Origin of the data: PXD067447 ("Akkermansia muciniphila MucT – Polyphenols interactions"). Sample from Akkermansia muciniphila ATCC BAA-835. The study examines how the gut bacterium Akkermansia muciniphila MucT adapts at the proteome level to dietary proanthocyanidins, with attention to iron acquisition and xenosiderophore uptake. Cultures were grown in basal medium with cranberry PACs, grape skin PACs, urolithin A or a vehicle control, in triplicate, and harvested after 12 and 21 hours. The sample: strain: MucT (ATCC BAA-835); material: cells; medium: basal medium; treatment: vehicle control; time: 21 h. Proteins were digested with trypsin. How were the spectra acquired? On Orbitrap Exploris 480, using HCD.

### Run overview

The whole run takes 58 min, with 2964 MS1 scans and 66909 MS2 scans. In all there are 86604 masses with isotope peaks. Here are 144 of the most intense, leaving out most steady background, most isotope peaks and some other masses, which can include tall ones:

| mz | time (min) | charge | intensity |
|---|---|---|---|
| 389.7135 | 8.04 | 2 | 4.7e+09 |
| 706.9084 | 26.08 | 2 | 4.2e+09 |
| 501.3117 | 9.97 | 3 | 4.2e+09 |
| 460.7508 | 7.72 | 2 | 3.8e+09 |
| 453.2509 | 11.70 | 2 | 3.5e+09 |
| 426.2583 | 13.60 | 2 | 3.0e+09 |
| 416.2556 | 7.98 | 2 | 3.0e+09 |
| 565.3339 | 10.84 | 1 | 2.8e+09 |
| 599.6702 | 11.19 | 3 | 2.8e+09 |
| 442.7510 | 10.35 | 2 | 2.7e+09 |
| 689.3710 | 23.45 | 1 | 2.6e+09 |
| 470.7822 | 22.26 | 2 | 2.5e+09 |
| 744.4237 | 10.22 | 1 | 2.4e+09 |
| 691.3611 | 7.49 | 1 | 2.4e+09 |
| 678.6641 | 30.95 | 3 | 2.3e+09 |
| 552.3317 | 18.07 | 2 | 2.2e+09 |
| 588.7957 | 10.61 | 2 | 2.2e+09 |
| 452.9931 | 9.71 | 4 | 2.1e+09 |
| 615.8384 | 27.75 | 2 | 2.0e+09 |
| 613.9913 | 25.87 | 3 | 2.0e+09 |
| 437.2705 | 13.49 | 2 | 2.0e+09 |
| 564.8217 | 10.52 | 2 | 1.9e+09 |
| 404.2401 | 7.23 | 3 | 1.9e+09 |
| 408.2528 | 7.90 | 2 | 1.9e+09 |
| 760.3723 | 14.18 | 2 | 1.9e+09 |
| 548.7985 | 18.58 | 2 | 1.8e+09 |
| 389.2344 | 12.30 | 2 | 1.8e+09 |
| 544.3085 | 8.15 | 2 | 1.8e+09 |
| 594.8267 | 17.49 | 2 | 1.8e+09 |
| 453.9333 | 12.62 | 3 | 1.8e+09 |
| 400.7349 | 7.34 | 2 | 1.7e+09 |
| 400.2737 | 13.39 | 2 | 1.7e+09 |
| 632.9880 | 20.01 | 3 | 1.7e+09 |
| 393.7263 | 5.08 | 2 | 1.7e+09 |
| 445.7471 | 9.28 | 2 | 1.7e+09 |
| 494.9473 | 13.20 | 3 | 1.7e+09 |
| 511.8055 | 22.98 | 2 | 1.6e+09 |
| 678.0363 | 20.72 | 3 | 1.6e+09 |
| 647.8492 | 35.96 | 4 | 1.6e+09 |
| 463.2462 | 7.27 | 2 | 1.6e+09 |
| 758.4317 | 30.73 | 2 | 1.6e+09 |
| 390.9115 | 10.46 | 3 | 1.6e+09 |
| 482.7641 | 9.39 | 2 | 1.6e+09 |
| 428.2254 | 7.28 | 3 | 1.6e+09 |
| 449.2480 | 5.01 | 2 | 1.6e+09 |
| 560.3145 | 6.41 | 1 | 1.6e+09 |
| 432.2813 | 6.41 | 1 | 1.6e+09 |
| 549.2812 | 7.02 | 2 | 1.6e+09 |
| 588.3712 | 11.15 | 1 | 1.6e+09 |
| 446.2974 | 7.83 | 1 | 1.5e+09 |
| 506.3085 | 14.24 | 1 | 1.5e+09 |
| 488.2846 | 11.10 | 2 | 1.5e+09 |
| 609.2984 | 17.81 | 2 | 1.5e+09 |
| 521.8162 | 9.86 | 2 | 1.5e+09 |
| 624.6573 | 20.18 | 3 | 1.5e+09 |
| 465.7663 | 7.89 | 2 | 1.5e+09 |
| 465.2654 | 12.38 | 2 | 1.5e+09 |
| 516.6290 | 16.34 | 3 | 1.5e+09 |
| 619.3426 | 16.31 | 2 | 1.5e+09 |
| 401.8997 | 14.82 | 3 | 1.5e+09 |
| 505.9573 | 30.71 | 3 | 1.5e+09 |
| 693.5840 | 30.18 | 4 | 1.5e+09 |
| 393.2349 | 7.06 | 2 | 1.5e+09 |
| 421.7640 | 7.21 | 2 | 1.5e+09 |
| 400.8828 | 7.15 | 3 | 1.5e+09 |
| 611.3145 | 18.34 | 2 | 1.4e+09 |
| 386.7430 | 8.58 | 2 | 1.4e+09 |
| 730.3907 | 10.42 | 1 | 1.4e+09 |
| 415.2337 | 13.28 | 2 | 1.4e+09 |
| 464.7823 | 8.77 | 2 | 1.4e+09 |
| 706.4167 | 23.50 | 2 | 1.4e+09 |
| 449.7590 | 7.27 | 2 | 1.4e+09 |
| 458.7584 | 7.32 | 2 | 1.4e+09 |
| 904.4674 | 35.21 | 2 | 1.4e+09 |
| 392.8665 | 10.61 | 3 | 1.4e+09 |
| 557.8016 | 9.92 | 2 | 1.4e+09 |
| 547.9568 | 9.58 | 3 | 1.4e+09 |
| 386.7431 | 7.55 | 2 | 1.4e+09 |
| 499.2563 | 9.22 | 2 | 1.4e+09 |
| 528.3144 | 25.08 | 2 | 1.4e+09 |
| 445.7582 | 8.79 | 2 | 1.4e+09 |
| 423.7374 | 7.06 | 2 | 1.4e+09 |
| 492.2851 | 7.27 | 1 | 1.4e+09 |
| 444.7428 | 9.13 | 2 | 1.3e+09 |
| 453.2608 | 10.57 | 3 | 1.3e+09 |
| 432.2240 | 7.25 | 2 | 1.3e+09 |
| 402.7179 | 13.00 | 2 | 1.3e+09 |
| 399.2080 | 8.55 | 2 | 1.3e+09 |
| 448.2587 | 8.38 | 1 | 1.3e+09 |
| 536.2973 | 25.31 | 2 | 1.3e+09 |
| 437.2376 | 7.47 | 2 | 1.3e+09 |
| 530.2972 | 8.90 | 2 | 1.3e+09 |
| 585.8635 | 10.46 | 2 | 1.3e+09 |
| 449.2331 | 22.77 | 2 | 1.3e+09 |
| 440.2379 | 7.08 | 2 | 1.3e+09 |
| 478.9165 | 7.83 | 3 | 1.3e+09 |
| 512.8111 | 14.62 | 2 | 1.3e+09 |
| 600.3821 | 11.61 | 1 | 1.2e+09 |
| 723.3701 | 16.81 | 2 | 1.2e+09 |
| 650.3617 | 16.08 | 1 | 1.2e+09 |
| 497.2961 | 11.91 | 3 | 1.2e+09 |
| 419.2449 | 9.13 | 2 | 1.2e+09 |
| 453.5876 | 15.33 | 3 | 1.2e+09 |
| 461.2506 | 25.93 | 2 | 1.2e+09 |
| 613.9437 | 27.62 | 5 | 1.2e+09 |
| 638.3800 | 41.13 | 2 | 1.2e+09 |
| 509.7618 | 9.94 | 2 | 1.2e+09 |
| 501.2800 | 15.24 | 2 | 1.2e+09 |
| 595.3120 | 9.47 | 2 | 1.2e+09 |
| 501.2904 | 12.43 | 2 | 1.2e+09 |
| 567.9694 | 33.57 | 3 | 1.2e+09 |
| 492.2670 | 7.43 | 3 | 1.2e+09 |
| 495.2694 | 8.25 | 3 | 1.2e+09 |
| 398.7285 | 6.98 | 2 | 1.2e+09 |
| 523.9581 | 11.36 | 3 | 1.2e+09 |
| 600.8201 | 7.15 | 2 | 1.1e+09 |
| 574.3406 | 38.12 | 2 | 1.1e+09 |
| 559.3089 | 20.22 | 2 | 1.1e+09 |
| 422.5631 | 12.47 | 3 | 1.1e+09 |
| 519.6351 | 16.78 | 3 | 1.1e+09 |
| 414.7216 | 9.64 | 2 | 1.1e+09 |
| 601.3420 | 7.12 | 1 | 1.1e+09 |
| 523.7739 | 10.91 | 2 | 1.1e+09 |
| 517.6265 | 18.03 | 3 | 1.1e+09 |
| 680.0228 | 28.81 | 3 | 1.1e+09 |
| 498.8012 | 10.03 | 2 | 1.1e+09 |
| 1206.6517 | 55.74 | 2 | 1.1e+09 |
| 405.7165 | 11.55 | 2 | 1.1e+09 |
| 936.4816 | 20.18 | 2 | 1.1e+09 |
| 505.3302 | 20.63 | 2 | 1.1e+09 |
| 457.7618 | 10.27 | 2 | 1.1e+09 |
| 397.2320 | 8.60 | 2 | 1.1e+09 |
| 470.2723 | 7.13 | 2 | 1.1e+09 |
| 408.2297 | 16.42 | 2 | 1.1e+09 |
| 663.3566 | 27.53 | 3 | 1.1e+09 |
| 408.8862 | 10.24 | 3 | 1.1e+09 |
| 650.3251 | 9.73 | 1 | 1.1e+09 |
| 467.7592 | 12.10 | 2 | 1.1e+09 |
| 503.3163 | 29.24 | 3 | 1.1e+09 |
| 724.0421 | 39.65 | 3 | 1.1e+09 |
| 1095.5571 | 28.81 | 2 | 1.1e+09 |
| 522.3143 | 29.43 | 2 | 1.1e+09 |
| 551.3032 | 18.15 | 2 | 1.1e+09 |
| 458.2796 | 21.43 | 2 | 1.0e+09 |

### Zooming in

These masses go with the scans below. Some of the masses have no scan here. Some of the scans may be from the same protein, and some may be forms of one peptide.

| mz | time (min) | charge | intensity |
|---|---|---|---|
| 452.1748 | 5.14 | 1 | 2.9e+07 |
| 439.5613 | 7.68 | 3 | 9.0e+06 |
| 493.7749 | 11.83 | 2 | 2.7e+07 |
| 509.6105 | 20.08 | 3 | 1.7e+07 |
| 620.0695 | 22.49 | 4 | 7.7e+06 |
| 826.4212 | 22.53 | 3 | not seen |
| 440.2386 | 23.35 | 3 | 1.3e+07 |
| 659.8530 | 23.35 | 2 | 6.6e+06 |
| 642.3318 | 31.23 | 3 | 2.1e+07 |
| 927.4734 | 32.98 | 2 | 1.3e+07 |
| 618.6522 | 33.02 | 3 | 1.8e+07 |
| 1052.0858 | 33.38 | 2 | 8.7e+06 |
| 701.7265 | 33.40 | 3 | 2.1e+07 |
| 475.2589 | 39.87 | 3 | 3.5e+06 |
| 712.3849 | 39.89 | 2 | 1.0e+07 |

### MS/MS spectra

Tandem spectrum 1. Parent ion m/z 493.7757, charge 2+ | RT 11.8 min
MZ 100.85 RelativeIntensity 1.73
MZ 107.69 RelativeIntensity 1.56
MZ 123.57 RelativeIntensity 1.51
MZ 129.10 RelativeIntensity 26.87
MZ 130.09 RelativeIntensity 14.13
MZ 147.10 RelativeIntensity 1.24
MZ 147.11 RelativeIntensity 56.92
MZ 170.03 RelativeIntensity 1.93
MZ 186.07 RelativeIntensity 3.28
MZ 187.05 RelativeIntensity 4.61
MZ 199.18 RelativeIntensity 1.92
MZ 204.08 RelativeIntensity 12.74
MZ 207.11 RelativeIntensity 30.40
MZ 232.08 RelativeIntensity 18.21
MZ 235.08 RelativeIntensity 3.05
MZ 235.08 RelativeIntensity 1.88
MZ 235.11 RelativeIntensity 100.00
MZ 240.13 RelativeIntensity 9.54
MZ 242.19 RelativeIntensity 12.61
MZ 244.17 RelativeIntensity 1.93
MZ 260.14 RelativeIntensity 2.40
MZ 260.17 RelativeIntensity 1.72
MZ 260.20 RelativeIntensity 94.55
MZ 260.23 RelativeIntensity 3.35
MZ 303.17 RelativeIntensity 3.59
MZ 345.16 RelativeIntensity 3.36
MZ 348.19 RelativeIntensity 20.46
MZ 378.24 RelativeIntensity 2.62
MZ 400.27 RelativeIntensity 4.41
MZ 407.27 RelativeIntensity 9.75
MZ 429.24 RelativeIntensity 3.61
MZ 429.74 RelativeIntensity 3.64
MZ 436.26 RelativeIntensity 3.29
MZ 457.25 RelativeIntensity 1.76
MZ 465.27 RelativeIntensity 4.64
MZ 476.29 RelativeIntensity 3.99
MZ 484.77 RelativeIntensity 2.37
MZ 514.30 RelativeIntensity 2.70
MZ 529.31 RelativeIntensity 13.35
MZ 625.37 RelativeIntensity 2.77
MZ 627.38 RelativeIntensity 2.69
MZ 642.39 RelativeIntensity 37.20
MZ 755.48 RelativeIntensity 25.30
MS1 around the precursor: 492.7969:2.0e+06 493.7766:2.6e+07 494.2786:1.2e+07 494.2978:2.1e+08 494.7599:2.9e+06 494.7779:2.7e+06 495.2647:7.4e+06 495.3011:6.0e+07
Marked peaks:
147.11  y1+
244.17  y2+
400.27  y3+
529.31  y4+
642.39  y5+
755.48  y6+
378.24  y6++
465.27  y7++
232.08  b2+
345.16  b3+
129.10  y1-H2O+
130.09  y1-NH3+
625.37  y5-NH3+
204.08  a2+
484.77  parent-H2O++
Proposed sequence: GC(pam)ILERPK
Confidence in the match: 0.75

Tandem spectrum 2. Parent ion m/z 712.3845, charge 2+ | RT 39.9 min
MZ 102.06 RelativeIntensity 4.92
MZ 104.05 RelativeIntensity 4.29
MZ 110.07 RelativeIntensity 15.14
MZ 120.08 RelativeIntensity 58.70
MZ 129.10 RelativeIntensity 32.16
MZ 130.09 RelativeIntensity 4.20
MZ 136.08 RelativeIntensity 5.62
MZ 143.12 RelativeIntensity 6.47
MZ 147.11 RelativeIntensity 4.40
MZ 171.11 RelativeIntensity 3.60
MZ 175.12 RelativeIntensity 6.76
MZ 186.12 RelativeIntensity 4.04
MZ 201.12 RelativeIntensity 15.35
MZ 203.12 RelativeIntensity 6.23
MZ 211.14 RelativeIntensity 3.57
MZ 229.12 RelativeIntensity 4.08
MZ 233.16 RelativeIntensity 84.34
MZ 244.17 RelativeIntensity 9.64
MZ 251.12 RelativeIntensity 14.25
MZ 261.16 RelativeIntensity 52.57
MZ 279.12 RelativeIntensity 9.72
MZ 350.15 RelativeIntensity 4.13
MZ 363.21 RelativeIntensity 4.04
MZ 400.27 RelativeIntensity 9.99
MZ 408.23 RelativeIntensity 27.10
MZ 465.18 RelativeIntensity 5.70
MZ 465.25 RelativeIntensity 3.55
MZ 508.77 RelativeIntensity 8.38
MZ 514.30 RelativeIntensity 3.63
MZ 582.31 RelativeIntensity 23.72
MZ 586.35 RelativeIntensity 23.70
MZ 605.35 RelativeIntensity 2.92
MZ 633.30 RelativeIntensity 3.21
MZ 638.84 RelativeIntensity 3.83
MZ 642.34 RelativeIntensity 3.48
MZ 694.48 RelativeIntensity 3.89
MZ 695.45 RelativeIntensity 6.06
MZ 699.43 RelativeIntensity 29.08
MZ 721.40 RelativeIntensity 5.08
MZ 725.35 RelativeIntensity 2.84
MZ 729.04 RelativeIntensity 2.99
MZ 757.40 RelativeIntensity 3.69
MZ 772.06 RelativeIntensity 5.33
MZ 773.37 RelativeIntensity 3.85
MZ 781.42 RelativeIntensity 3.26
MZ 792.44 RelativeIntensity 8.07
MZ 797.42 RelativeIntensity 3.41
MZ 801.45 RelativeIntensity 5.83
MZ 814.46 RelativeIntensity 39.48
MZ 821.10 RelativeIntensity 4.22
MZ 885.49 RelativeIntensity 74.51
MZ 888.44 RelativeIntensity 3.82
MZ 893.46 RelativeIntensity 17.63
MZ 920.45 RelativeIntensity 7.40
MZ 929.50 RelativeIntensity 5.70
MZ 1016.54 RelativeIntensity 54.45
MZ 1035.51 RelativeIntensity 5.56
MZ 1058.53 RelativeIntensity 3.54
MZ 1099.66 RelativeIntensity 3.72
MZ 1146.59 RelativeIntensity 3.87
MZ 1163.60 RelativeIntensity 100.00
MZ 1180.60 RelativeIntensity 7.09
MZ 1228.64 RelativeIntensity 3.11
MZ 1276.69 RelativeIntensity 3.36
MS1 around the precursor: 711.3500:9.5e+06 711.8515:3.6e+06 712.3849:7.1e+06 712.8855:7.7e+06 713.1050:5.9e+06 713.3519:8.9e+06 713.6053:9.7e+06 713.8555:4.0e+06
Marked peaks:
147.11  y1+
244.17  y2+
400.27  y3+
586.35  y4+
699.43  y5+
814.46  y6+
885.49  y7+
1016.54  y8+
508.77  y8++
1163.60  y9+
582.31  y9++
1276.69  y10+
638.84  y10++
261.16  b2+
408.23  b3+
1180.60  b9+
129.10  y1-H2O+
130.09  y1-NH3+
233.16  a2+
201.12  internal DI-CO
229.12  internal DI
251.12  internal FM-CO
279.12  internal FM
350.15  internal FMA
465.18  internal FMAD
104.05  immonium M
120.08  immonium F
Proposed sequence: FIFMADIWRPK
Confidence in the match: 0.99
Probably mixed in: ETASFEALRPSSDMVGLEHAFNLATR (4+, m/z 713.10): y1+ 175.12, y6+ 721.40, y7+ 792.44, y8+ 929.50, y9+ 1058.53, y11+ 1228.64

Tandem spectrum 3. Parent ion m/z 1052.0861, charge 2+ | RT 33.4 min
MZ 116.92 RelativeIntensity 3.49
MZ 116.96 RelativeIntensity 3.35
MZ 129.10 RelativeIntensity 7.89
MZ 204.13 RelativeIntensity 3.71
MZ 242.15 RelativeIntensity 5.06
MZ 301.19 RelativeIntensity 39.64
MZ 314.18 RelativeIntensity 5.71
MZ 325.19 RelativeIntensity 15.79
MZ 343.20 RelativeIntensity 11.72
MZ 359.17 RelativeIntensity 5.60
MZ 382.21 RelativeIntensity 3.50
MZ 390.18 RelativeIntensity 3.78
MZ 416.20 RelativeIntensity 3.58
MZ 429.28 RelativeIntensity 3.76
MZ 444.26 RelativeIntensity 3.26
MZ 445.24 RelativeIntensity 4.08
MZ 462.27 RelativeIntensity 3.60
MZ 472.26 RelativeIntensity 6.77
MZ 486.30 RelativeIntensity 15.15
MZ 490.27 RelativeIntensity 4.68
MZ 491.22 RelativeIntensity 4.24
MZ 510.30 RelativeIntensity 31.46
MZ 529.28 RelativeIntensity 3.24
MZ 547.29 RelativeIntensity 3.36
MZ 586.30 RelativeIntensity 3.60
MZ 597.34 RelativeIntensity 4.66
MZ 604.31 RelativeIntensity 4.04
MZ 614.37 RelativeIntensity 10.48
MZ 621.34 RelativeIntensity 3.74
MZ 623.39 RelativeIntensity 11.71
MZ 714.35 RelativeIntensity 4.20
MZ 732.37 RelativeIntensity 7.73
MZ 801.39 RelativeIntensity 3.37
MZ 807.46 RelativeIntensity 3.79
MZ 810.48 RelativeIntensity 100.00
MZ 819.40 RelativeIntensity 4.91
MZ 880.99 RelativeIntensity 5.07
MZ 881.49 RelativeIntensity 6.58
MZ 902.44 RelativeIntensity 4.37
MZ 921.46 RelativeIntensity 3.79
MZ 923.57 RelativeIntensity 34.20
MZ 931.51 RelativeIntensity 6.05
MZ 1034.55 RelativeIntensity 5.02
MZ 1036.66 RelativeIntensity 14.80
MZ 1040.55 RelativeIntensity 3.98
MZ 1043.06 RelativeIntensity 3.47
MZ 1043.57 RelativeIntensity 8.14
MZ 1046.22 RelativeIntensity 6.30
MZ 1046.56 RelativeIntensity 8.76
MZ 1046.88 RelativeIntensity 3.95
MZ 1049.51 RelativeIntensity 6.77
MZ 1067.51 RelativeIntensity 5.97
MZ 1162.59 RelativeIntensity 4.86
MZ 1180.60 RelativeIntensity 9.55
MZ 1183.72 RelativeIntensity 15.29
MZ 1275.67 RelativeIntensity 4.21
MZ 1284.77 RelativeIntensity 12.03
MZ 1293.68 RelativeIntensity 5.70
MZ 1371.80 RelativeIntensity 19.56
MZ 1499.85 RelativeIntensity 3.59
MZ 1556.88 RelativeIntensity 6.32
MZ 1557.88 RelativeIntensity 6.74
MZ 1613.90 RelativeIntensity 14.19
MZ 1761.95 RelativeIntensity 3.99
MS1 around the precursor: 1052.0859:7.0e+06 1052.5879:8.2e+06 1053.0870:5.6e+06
Marked peaks:
204.13  y2+
301.19  y3+
429.28  y4+
486.30  y5+
614.37  y6+
810.48  y8+
923.57  y9+
1036.66  y10+
1183.72  y11+
1284.77  y12+
1371.80  y13+
1499.85  y14+
1556.88  y15+
1613.90  y16+
807.46  y16++
880.99  y17++
931.51  y18++
242.15  b3+
343.20  b4+
490.27  b5+
547.29  b6+
604.31  b7+
732.37  b8+
819.40  b9+
1067.51  b11+
1180.60  b12+
1293.68  b13+
129.10  y1-H2O+
597.34  y6-NH3+
325.19  b4-H2O+
472.26  b5-H2O+
529.28  b6-H2O+
586.30  b7-H2O+
714.35  b8-H2O+
801.39  b9-H2O+
902.44  b10-H2O+
1049.51  b11-H2O+
1162.59  b12-H2O+
1275.67  b13-H2O+
462.27  a5+
1043.57  parent-NH3++
314.18  internal QGK
382.21  internal PVQG
390.18  internal FGGQ
510.30  internal PVQGK
881.49  y17++ 13C
1557.88  y15+ 13C
Proposed sequence: AGITFGGQSTFILPVQGKPGK
Confidence in the match: 0.99

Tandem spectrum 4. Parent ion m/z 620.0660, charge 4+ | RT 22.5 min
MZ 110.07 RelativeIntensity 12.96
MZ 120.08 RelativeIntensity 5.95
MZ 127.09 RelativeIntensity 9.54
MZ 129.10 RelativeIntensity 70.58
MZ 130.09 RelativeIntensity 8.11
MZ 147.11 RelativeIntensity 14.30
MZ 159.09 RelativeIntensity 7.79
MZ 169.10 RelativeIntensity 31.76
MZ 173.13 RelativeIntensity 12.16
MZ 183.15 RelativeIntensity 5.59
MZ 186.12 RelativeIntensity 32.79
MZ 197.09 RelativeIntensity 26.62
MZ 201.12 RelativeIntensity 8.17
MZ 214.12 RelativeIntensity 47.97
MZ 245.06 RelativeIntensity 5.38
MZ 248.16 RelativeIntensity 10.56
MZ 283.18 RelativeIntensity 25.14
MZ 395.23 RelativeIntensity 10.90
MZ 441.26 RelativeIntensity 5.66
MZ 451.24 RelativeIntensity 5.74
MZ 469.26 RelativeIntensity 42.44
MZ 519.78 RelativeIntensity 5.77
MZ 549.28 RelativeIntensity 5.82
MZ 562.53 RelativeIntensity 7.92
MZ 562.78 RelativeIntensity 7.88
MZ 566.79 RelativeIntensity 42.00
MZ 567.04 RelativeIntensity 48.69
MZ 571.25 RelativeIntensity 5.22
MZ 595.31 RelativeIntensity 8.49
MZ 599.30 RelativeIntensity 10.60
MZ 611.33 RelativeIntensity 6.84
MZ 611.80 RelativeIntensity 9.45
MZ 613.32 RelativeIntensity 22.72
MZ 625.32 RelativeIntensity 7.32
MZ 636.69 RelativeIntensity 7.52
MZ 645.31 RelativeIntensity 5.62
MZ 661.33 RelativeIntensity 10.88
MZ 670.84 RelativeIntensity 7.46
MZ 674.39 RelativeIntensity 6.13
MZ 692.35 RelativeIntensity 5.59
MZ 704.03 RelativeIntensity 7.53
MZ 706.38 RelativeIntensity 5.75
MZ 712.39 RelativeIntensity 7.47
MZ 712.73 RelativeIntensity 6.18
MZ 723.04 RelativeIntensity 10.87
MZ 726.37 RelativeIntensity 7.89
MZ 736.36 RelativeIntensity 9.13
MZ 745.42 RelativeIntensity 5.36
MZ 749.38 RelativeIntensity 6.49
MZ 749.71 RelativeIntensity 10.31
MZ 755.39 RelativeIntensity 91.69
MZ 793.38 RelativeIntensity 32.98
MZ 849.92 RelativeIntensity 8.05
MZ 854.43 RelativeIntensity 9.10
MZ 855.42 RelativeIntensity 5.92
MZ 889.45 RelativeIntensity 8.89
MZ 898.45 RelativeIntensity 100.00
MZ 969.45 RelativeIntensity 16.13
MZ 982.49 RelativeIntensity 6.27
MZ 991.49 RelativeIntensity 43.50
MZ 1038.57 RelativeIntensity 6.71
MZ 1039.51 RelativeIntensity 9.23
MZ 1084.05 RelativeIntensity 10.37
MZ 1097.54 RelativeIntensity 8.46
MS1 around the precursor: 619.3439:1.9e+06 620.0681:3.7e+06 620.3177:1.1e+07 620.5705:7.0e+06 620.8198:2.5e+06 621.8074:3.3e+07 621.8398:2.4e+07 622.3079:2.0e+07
Marked peaks:
147.11  y1+
248.16  y2+
395.23  y3+
625.32  y5+
726.37  y6+
854.43  y7+
969.45  y8+
1097.54  y9+
549.28  y9++
613.32  y10++
670.84  y11++
736.36  y12++
793.38  y13++
849.92  y14++
898.45  y15++
599.30  y15+++
991.49  y16++
661.33  y16+++
704.03  y17+++
1084.05  y18++
723.04  y18+++
755.39  y19+++
566.79  y19++++
214.12  b2+
129.10  y1-H2O+
130.09  y1-NH3+
889.45  y15-H2O++
982.49  y16-H2O++
197.09  b2-NH3+
186.12  a2+
283.18  a3+
469.26  internal PGKW
571.25  internal PLNMD
120.08  immonium F
159.09  immonium W
567.04  y19++++ 13C
Proposed sequence: VNPGKWPLNMDKKDQTTEFTK
Confidence in the match: 0.99

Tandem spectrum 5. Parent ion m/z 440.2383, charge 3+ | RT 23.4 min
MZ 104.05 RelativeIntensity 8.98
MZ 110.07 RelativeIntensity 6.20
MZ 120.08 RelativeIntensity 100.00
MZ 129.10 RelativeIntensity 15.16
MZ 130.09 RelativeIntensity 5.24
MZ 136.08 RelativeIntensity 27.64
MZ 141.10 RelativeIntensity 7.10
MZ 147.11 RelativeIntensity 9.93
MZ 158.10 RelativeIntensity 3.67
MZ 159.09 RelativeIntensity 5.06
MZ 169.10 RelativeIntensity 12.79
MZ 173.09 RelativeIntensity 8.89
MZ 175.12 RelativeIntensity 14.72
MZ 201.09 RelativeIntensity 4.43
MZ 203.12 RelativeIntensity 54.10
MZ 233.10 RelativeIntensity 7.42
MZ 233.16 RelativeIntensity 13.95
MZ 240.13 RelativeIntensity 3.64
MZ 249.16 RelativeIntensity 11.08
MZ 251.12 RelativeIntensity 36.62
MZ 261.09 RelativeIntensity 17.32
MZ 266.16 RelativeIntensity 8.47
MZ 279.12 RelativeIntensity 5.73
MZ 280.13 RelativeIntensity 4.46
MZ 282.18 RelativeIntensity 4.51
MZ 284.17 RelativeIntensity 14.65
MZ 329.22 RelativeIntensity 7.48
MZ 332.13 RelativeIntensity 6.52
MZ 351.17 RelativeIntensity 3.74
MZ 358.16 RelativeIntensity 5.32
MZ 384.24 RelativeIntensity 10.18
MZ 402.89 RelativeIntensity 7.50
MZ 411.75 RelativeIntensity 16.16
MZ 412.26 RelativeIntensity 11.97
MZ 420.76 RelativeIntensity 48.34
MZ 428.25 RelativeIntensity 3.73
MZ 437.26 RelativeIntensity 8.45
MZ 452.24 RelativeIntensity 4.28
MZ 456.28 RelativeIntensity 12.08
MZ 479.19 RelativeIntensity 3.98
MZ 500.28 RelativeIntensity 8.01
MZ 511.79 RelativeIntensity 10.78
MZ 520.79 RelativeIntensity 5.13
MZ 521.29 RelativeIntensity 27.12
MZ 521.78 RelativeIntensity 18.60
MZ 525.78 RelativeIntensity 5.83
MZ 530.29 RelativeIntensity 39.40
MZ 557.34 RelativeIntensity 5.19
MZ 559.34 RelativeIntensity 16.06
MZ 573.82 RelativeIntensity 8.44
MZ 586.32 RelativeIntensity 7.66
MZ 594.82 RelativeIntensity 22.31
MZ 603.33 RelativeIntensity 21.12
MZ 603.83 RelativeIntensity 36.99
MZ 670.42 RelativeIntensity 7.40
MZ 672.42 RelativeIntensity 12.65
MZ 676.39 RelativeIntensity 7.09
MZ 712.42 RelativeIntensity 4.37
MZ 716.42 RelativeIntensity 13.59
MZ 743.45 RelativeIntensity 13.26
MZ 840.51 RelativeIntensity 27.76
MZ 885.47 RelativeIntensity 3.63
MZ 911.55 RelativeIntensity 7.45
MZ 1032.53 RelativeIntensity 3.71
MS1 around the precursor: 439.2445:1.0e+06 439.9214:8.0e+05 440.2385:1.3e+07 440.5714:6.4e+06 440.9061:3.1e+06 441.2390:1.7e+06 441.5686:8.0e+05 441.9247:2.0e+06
Marked peaks:
147.11  y1+
284.17  y2+
559.34  y4+
672.42  y5+
743.45  y6+
840.51  y7+
420.76  y7++
911.55  y8+
456.28  y8++
520.79  y9++
586.32  y10++
279.12  b2+
479.19  b4+
129.10  y1-H2O+
130.09  y1-NH3+
266.16  y2-H2O+
511.79  y9-H2O++
251.12  a2+
141.10  internal AP-CO
169.10  internal AP
173.09  internal EA-CO
201.09  internal EA
233.10  internal ME-CO
240.13  internal APA
261.09  internal ME
282.18  internal PAI
332.13  internal MEA
557.34  internal PAIFK
104.05  immonium M
110.07  immonium H
120.08  immonium F
Proposed sequence: FMEAPAIFKHK
Confidence in the match: 0.99

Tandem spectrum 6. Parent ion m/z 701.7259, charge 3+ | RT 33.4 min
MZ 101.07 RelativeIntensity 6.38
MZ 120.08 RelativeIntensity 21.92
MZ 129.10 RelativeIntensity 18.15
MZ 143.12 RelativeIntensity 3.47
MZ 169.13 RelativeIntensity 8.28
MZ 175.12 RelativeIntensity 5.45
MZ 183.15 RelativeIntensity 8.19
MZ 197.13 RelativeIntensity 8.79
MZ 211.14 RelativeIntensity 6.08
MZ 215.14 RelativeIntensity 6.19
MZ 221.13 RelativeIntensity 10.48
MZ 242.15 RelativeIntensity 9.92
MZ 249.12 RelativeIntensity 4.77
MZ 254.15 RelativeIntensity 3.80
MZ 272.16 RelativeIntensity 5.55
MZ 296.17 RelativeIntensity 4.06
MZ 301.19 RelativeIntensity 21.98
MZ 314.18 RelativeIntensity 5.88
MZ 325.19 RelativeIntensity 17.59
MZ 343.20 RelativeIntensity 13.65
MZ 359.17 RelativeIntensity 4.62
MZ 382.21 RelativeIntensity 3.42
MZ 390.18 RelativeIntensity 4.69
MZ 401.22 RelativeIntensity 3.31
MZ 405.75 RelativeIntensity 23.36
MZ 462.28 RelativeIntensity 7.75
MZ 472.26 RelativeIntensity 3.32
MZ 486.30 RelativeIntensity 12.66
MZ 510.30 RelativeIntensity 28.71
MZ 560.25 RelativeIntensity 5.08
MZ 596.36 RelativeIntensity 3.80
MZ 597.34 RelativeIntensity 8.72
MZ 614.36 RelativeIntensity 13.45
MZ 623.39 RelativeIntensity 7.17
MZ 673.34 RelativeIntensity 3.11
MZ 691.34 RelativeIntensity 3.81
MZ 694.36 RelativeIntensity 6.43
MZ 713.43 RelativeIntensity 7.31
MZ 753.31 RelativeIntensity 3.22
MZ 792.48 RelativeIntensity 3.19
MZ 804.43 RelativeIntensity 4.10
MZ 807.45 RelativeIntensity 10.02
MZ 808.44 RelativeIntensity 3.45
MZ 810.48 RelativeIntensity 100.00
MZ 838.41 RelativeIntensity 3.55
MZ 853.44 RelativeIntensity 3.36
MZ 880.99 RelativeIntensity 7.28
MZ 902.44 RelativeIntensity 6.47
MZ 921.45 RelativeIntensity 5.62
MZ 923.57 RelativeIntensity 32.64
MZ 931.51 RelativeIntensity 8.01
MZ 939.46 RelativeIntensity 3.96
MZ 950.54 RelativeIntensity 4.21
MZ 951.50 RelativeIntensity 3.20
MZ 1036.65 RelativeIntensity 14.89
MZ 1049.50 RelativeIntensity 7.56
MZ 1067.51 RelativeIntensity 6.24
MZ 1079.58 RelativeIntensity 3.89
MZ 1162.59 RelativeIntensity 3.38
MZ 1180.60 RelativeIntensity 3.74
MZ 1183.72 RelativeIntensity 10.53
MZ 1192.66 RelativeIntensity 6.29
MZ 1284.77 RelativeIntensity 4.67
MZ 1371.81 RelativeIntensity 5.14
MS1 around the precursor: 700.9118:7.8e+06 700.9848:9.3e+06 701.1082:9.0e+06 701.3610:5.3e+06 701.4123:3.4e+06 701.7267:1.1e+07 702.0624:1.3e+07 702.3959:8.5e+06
The same neutral mass as scan 3, at another charge and at about the same time. Shared peaks include scan 3's y9+, y10+, y11+, y12+, y13+, y16++, y17++ and y18++.
Marked peaks:
301.19  y3+
486.30  y5+
614.36  y6+
713.43  y7+
810.48  y8+
405.75  y8++
923.57  y9+
462.28  y9++
1036.65  y10+
1183.72  y11+
1284.77  y12+
1371.81  y13+
807.45  y16++
880.99  y17++
931.51  y18++
242.15  b3+
343.20  b4+
1067.51  b11+
1180.60  b12+
129.10  y1-H2O+
597.34  y6-NH3+
325.19  b4-H2O+
472.26  b5-H2O+
902.44  b10-H2O+
1049.50  b11-H2O+
1162.59  b12-H2O+
101.07  a2+
169.13  internal PV-CO
183.15  internal LP-CO
197.13  internal PV
211.14  internal LP
215.14  internal IT
221.13  internal TF-CO
249.12  internal TF
254.15  internal GIT-H2O
272.16  internal GIT
314.18  internal QGK
382.21  internal PVQG
390.18  internal FGGQ
510.30  internal PVQGK
120.08  immonium F
Proposed sequence: AGITFGGQSTFILPVQGKPGK
Confidence in the match: 0.99

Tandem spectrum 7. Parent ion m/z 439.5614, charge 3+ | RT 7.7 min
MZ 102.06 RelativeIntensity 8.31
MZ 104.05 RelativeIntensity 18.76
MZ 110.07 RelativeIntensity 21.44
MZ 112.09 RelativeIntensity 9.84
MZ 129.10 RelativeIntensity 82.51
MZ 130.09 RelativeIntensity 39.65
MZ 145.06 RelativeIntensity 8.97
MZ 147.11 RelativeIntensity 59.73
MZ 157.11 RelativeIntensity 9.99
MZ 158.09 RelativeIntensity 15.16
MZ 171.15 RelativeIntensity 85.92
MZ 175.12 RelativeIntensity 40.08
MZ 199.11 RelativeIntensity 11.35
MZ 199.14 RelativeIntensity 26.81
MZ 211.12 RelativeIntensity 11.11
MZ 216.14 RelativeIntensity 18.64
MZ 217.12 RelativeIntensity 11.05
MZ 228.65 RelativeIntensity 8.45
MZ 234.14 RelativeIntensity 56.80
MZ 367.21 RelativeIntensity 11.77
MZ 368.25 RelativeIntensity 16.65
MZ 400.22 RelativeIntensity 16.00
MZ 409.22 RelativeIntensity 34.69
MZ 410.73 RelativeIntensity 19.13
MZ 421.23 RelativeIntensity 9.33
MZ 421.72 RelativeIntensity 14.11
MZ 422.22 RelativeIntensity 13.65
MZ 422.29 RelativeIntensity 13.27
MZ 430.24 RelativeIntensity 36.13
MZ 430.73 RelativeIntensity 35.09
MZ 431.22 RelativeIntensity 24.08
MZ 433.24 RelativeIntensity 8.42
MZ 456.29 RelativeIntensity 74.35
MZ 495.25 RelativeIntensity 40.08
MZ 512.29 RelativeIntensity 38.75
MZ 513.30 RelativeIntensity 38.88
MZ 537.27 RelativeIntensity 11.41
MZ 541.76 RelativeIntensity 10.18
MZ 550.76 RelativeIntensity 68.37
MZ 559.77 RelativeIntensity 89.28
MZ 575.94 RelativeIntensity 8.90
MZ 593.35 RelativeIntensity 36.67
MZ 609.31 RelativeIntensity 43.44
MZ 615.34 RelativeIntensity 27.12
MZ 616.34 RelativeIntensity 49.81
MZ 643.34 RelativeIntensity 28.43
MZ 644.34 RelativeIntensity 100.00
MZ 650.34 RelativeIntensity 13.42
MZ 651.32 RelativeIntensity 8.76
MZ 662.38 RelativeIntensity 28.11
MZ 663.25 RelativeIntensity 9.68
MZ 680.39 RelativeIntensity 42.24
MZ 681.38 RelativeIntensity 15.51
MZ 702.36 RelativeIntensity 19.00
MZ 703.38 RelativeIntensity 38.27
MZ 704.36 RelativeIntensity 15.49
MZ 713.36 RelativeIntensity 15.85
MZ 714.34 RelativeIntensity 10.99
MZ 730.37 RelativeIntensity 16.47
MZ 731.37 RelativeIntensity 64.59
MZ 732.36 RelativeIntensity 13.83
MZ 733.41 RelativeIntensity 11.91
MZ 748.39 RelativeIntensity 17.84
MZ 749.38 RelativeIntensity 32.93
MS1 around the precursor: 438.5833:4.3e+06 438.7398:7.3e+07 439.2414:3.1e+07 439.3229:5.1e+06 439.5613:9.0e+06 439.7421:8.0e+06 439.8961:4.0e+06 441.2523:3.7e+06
Marked peaks:
175.12  y1+
456.29  y4+
228.65  y4++
593.35  y5+
680.39  y6+
409.22  y7++
495.25  y9++
559.77  y10++
609.31  y11++
199.14  b2+
157.11  y1-H2O+
158.09  y1-NH3+
662.38  y6-H2O+
400.22  y7-H2O++
550.76  y10-H2O++
171.15  a2+
102.06  immonium E
110.07  immonium H
112.09  immonium R-NH3
Proposed sequence: VVEGDHSHPIAR
Confidence in the match: 0.99

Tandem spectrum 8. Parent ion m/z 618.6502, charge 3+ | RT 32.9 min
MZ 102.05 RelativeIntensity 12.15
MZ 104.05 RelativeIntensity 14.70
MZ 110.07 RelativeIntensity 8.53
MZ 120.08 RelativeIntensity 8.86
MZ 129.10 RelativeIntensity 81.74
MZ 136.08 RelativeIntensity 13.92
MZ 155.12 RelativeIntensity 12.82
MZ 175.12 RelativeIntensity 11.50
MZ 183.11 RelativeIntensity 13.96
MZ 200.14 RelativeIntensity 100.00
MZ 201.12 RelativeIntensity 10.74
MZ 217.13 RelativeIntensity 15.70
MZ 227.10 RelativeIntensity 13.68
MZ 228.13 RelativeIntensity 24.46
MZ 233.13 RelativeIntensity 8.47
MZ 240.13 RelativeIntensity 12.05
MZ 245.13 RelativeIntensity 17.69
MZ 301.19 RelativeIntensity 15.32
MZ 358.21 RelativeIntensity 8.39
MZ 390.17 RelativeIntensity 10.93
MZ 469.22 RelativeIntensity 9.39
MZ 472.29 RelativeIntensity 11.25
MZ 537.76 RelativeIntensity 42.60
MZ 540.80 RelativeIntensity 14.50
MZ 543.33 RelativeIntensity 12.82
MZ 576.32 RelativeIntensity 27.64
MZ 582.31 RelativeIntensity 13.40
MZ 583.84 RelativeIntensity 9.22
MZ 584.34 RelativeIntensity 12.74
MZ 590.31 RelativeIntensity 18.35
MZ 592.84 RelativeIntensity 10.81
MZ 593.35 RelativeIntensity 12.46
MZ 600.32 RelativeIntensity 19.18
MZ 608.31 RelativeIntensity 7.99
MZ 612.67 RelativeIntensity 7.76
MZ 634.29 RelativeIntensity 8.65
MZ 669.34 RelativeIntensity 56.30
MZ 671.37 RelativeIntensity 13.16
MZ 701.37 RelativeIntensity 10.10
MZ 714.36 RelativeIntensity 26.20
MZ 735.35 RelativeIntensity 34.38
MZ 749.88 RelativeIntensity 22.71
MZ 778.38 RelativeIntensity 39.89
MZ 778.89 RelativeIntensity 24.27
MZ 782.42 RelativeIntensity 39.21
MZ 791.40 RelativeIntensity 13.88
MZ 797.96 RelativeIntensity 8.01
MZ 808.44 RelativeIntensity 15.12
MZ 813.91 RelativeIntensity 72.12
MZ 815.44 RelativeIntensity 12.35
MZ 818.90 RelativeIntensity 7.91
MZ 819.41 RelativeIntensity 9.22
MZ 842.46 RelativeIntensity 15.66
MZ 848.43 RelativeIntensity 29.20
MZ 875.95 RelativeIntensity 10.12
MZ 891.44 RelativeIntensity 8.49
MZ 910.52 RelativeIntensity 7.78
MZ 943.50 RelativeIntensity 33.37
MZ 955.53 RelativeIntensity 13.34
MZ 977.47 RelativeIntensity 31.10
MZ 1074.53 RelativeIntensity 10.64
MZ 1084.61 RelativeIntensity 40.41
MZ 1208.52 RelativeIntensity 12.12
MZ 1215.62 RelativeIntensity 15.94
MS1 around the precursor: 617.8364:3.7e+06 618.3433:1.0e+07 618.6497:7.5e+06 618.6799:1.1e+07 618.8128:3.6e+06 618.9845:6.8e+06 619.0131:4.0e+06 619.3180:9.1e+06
Marked peaks:
301.19  y3+
600.32  y6+
714.36  y7+
842.46  y8+
955.53  y9+
1215.62  y11+
608.31  y11++
701.37  y12++
749.88  y13++
813.91  y15++
228.13  b2+
129.10  y1-H2O+
200.14  a2+
102.05  immonium E
104.05  immonium M
Proposed sequence: NIAGPWMELKNPCVGPK
Confidence in the match: 0.99
Probably mixed in: MQVRVSLEKLSLYMR (3+, m/z 618.34): y1+ 175.12, y3+ 469.22, y4+ 582.31, y5+ 669.34, y6+ 782.42, y7+ 910.52, b8+ 943.50

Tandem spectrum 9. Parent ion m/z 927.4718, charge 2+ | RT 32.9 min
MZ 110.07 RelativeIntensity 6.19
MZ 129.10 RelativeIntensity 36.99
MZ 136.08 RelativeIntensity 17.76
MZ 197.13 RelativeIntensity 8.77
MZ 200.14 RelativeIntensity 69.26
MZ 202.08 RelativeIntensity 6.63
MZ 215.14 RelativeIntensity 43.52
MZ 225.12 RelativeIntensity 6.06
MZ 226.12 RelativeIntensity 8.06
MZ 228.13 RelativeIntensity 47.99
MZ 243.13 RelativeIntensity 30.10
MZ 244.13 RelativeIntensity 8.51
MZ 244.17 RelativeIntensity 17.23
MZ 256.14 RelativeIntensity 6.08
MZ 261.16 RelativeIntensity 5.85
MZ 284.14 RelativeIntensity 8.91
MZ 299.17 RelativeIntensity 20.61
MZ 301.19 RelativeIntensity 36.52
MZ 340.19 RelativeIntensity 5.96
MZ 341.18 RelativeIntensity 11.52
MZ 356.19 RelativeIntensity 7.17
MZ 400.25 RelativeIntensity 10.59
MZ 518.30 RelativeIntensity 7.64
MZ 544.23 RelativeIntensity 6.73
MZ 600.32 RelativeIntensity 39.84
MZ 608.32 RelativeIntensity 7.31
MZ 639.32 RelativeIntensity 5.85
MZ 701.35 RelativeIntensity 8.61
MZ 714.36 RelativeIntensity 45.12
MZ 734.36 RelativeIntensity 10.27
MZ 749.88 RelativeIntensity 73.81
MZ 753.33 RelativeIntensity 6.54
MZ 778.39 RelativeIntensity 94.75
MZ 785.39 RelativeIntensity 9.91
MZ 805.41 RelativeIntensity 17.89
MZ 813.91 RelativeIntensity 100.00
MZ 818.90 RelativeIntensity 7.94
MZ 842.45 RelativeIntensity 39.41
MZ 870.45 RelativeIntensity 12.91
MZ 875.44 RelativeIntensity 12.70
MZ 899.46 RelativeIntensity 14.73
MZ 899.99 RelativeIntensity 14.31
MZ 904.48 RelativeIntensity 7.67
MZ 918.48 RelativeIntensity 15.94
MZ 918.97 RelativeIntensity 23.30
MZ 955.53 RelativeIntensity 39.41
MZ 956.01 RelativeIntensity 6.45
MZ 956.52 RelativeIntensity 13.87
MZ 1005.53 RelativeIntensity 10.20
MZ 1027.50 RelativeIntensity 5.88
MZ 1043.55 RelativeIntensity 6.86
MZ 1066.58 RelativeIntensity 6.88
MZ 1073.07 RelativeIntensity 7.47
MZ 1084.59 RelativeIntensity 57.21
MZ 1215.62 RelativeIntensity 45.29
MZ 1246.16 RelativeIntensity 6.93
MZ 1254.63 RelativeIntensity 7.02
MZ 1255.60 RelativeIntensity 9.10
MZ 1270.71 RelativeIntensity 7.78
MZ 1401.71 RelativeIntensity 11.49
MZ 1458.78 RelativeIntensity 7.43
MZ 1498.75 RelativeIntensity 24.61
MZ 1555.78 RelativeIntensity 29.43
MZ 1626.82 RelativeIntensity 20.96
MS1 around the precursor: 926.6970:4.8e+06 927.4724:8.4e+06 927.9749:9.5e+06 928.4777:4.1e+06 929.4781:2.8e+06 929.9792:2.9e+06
Same neutral mass as scan 8, at another charge and at about the same time. The peaks in common include that scan's y7+, y8+, y9+, y11+, y11++, y12++, y13++ and y15++.
Marked peaks:
244.17  y2+
301.19  y3+
400.25  y4+
600.32  y6+
714.36  y7+
842.45  y8+
955.53  y9+
1084.59  y10+
1215.62  y11+
608.32  y11++
1401.71  y12+
701.35  y12++
1498.75  y13+
749.88  y13++
1555.78  y14+
778.39  y14++
1626.82  y15+
813.91  y15++
870.45  y16++
228.13  b2+
299.17  b3+
356.19  b4+
639.32  b6+
1254.63  b11+
129.10  y1-H2O+
805.41  y15-NH3++
753.33  b7-NH3+
200.14  a2+
918.48  parent-H2O++
215.14  internal EL-CO
225.12  internal EL-H2O
226.12  internal AGP
243.13  internal EL
256.14  internal PW-CO
284.14  internal PW
544.23  internal PWME
918.97  parent-H2O++ 13C
Proposed sequence: NIAGPWMELKNPCVGPK
Confidence in the match: 0.99

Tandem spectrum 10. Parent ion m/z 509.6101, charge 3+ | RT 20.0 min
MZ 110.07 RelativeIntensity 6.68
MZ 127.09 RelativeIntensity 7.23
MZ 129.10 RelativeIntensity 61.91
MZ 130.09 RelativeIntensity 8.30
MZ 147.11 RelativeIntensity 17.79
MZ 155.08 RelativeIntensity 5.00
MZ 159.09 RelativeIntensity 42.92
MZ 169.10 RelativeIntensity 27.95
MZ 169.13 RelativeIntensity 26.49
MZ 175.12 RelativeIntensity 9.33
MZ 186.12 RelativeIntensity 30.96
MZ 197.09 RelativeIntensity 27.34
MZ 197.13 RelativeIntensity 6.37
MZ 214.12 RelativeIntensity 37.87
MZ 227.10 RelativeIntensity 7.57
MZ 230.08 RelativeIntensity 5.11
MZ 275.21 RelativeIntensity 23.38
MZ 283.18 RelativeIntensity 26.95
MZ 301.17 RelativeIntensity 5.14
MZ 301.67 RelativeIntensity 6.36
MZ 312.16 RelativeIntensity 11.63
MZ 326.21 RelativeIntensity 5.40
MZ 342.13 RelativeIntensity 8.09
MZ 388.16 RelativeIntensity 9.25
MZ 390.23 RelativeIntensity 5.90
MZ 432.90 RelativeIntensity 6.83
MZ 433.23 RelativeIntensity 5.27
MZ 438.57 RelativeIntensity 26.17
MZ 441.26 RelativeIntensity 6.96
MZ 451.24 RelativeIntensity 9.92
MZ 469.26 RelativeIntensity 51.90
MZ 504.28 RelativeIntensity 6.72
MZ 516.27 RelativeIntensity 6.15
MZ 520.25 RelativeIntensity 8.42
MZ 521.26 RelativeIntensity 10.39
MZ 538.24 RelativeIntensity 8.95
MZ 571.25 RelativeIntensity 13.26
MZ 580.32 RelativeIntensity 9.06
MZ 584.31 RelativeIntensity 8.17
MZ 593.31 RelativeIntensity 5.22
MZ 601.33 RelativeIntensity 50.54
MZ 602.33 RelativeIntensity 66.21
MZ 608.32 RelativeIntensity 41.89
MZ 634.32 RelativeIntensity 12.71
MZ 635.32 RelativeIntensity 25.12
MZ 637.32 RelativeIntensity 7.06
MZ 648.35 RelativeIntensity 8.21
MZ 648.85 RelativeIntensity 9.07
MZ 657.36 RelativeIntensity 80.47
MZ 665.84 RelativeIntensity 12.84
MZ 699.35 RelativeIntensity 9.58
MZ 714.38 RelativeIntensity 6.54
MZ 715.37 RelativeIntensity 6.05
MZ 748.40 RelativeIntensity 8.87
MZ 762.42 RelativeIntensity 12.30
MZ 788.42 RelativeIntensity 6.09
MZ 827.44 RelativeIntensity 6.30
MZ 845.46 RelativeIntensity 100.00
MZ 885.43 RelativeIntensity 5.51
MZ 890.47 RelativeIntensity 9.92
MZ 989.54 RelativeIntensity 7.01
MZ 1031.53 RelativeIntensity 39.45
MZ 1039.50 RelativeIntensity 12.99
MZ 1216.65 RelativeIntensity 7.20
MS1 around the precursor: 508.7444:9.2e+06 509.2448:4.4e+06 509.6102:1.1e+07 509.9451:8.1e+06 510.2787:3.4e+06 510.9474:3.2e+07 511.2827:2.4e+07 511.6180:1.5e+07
Against scan 4, the neutral mass is about 950.43 Da lighter. The peaks in common include scan 4's b2+ and y1+. Shifted by that mass, divided by the ion's charge: scan 4's y16++ to 516.27 (y8++ here), y19+++ to 438.57 (y11+++ here).
Marked peaks:
147.11  y1+
275.21  y2+
390.23  y3+
635.32  y5+
748.40  y6+
845.46  y7+
1031.53  y8+
516.27  y8++
580.32  y9++
1216.65  y10+
657.36  y11++
438.57  y11+++
714.38  y12++
214.12  b2+
129.10  y1-H2O+
130.09  y1-NH3+
827.44  y7-H2O+
648.35  y11-H2O++
648.85  y11-NH3++
197.09  b2-NH3+
186.12  a2+
283.18  a3+
127.09  internal PG-CO
155.08  internal PG
469.26  internal PGKW
571.25  internal PLNMD
699.35  internal PLNMDK
159.09  immonium W
Proposed sequence: VNPGKWPLNMDKK
Confidence in the match: 0.98

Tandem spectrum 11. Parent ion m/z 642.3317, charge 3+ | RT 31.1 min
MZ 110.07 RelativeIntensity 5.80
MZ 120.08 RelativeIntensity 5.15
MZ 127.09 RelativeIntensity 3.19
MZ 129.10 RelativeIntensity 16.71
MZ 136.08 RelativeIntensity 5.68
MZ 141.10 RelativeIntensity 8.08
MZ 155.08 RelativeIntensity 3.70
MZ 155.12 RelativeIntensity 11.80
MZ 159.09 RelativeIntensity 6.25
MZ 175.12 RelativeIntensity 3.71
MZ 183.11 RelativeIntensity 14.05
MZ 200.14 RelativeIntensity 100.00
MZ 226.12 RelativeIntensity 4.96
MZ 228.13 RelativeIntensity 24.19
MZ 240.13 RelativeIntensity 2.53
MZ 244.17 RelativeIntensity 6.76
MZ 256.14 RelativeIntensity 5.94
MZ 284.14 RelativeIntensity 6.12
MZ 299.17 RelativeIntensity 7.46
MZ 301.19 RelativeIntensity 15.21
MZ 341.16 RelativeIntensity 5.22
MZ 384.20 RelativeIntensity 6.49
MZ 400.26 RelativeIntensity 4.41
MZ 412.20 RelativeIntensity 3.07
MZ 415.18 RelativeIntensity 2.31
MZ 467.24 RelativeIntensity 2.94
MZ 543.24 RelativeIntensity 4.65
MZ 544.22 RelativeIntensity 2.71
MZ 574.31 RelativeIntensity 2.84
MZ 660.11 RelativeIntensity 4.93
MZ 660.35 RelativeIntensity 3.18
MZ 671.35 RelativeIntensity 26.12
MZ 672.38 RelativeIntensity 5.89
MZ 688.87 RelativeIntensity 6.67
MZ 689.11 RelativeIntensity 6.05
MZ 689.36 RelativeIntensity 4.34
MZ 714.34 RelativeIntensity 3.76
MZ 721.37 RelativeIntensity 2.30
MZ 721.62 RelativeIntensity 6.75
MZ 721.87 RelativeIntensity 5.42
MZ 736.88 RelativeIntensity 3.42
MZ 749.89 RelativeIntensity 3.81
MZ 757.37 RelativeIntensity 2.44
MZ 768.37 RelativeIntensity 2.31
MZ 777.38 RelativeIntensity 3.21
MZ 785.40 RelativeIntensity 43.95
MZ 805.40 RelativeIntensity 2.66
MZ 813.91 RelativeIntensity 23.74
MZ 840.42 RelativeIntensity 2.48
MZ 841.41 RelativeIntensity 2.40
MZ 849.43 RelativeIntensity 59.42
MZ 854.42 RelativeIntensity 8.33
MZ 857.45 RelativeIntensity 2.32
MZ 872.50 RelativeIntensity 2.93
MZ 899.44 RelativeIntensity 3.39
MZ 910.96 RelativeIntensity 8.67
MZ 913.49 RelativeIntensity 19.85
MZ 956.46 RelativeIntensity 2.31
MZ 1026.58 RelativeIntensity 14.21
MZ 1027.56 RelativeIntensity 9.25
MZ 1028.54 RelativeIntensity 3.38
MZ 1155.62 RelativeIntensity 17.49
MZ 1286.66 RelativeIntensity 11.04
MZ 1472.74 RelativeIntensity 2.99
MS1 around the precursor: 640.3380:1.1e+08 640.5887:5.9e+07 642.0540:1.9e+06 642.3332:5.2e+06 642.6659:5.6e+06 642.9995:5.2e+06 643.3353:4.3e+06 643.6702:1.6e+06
Against scan 9, this peptide measures about 71.04 Da heavier. Recurring here: scan 9's b2+, b3+, y2+, y3+ and y4+. Moved by the same mass: scan 9's y6+ to 671.35, y7+ to 785.40, y8+ to 913.49, y9+ to 1026.58, y10+ to 1155.62.
Marked peaks:
244.17  y2+
301.19  y3+
400.26  y4+
671.35  y6+
785.40  y7+
913.49  y8+
1026.58  y9+
1155.62  y10+
1286.66  y11+
1472.74  y12+
736.88  y12++
813.91  y14++
849.43  y15++
228.13  b2+
299.17  b3+
841.41  b15++
129.10  y1-H2O+
768.37  y7-NH3+
805.40  y14-NH3++
840.42  y15-H2O++
200.14  a2+
127.09  internal GP-CO
155.08  internal GP
226.12  internal AGP
256.14  internal PW-CO
284.14  internal PW
341.16  internal GPW
412.20  internal AGPW
415.18  internal PWM
544.22  internal PWME
159.09  immonium W
Proposed sequence: NIAGPWMELKNPC(pam)VGPK
Confidence in the match: 0.75

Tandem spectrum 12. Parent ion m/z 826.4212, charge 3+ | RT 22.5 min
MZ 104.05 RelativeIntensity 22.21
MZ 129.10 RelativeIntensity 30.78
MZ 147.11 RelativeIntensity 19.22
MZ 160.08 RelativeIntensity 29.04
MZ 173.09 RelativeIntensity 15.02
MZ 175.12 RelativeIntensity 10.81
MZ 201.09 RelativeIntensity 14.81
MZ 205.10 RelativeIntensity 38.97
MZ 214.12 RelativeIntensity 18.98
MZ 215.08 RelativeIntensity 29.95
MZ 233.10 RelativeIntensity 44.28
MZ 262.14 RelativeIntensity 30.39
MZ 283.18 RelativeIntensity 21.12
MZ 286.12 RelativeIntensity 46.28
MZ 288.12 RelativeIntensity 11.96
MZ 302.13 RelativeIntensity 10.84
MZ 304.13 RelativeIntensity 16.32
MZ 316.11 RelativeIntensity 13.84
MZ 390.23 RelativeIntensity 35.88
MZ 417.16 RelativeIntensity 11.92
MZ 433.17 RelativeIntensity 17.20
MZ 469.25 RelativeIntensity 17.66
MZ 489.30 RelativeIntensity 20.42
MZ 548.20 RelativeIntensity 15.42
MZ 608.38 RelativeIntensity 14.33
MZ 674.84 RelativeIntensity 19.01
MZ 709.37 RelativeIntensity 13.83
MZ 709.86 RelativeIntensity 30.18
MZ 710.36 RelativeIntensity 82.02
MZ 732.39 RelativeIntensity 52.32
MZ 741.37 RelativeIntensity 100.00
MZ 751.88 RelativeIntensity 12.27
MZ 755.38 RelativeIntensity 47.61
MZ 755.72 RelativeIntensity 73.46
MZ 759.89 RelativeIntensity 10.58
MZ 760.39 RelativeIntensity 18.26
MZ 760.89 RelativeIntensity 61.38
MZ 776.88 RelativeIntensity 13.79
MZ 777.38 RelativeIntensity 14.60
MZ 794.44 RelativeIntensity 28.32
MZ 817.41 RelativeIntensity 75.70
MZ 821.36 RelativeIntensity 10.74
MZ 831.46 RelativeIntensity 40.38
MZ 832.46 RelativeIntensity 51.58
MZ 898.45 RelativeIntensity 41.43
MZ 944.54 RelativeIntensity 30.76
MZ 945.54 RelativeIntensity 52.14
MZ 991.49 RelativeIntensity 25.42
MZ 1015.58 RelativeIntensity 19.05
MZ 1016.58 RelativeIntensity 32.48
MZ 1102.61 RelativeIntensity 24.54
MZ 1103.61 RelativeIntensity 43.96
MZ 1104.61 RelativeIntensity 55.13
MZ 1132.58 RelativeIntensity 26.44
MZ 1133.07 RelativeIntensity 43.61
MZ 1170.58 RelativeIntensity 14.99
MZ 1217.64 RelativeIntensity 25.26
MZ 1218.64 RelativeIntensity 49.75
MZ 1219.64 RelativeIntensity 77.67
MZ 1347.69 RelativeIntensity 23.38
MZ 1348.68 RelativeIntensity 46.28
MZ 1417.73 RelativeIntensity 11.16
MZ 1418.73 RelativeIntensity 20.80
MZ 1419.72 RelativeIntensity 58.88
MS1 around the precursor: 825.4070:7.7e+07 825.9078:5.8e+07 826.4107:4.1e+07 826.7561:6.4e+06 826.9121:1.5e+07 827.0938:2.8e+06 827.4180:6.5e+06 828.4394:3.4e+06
Same neutral mass as scan 4, at another charge and at about the same time. The peaks in common include scan 4's b2+, y1+, y15++, y16++ and y19+++.
Marked peaks:
147.11  y1+
898.45  y15++
991.49  y16++
1132.58  y19++
755.38  y19+++
214.12  b2+
129.10  y1-H2O+
283.18  a3+
104.05  immonium M
755.72  y19+++ 13C
1133.07  y19++ 13C
Proposed sequence: VNPGKWPLNMDKKDQTTEFTK
Confidence in the match: 0.60
Probably mixed in: MTAEDSALVNEVKDK (2+, m/z 825.41): b2+ 233.10, y2+ 262.14, b3+ 304.13, y3+ 390.23, b4+ 433.17, y4+ 489.30, b5+ 548.20, y6+ 732.39, y7+ 831.46, y8+ 944.54, y9+ 1015.58, y10+ 1102.61, y11+ 1217.64, y13+ 1417.73

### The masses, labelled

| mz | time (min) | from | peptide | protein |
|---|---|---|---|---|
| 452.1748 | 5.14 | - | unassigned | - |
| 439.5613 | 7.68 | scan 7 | VVEGDHSHPIAR | a variant or close relative of Beta-glucanase (B2UQ00) |
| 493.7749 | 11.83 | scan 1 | GC(pam)ILERPK (uncertain) | Beta-glucanase (B2UQ00), if the peptide is right |
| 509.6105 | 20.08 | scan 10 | VNPGKWPLNMDKK | Beta-glucanase (B2UQ00) |
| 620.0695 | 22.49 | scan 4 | VNPGKWPLNMDKKDQTTEFTK | Beta-glucanase (B2UQ00) |
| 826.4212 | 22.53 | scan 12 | VNPGKWPLNMDKKDQTTEFTK (uncertain) | Beta-glucanase (B2UQ00), if the peptide is right |
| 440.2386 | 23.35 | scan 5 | FMEAPAIFKHK | a variant or close relative of Beta-glucanase (B2UQ00) |
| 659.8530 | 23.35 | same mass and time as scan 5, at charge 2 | FMEAPAIFKHK | a variant or close relative of Beta-glucanase (B2UQ00) |
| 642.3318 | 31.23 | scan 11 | NIAGPWMELKNPC(pam)VGPK (uncertain) | Beta-glucanase (B2UQ00), if the peptide is right |
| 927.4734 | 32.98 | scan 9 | NIAGPWMELKNPCVGPK | Beta-glucanase (B2UQ00) |
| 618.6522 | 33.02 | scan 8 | NIAGPWMELKNPCVGPK | Beta-glucanase (B2UQ00) |
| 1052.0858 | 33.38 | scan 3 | AGITFGGQSTFILPVQGKPGK | Beta-glucanase (B2UQ00) |
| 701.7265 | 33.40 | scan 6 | AGITFGGQSTFILPVQGKPGK | Beta-glucanase (B2UQ00) |
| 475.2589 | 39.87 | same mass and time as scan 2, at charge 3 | FIFMADIWRPK | Beta-glucanase (B2UQ00) |
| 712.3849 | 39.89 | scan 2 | FIFMADIWRPK | Beta-glucanase (B2UQ00) |

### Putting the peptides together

- Scans 2, 3, 4, 5, 6, 7, 8, 9 and 10: 7 peptides of Beta-glucanase (Amuc_0698, B2UQ00) or of its close relatives. Scans 1, 11 and 12 may belong here too.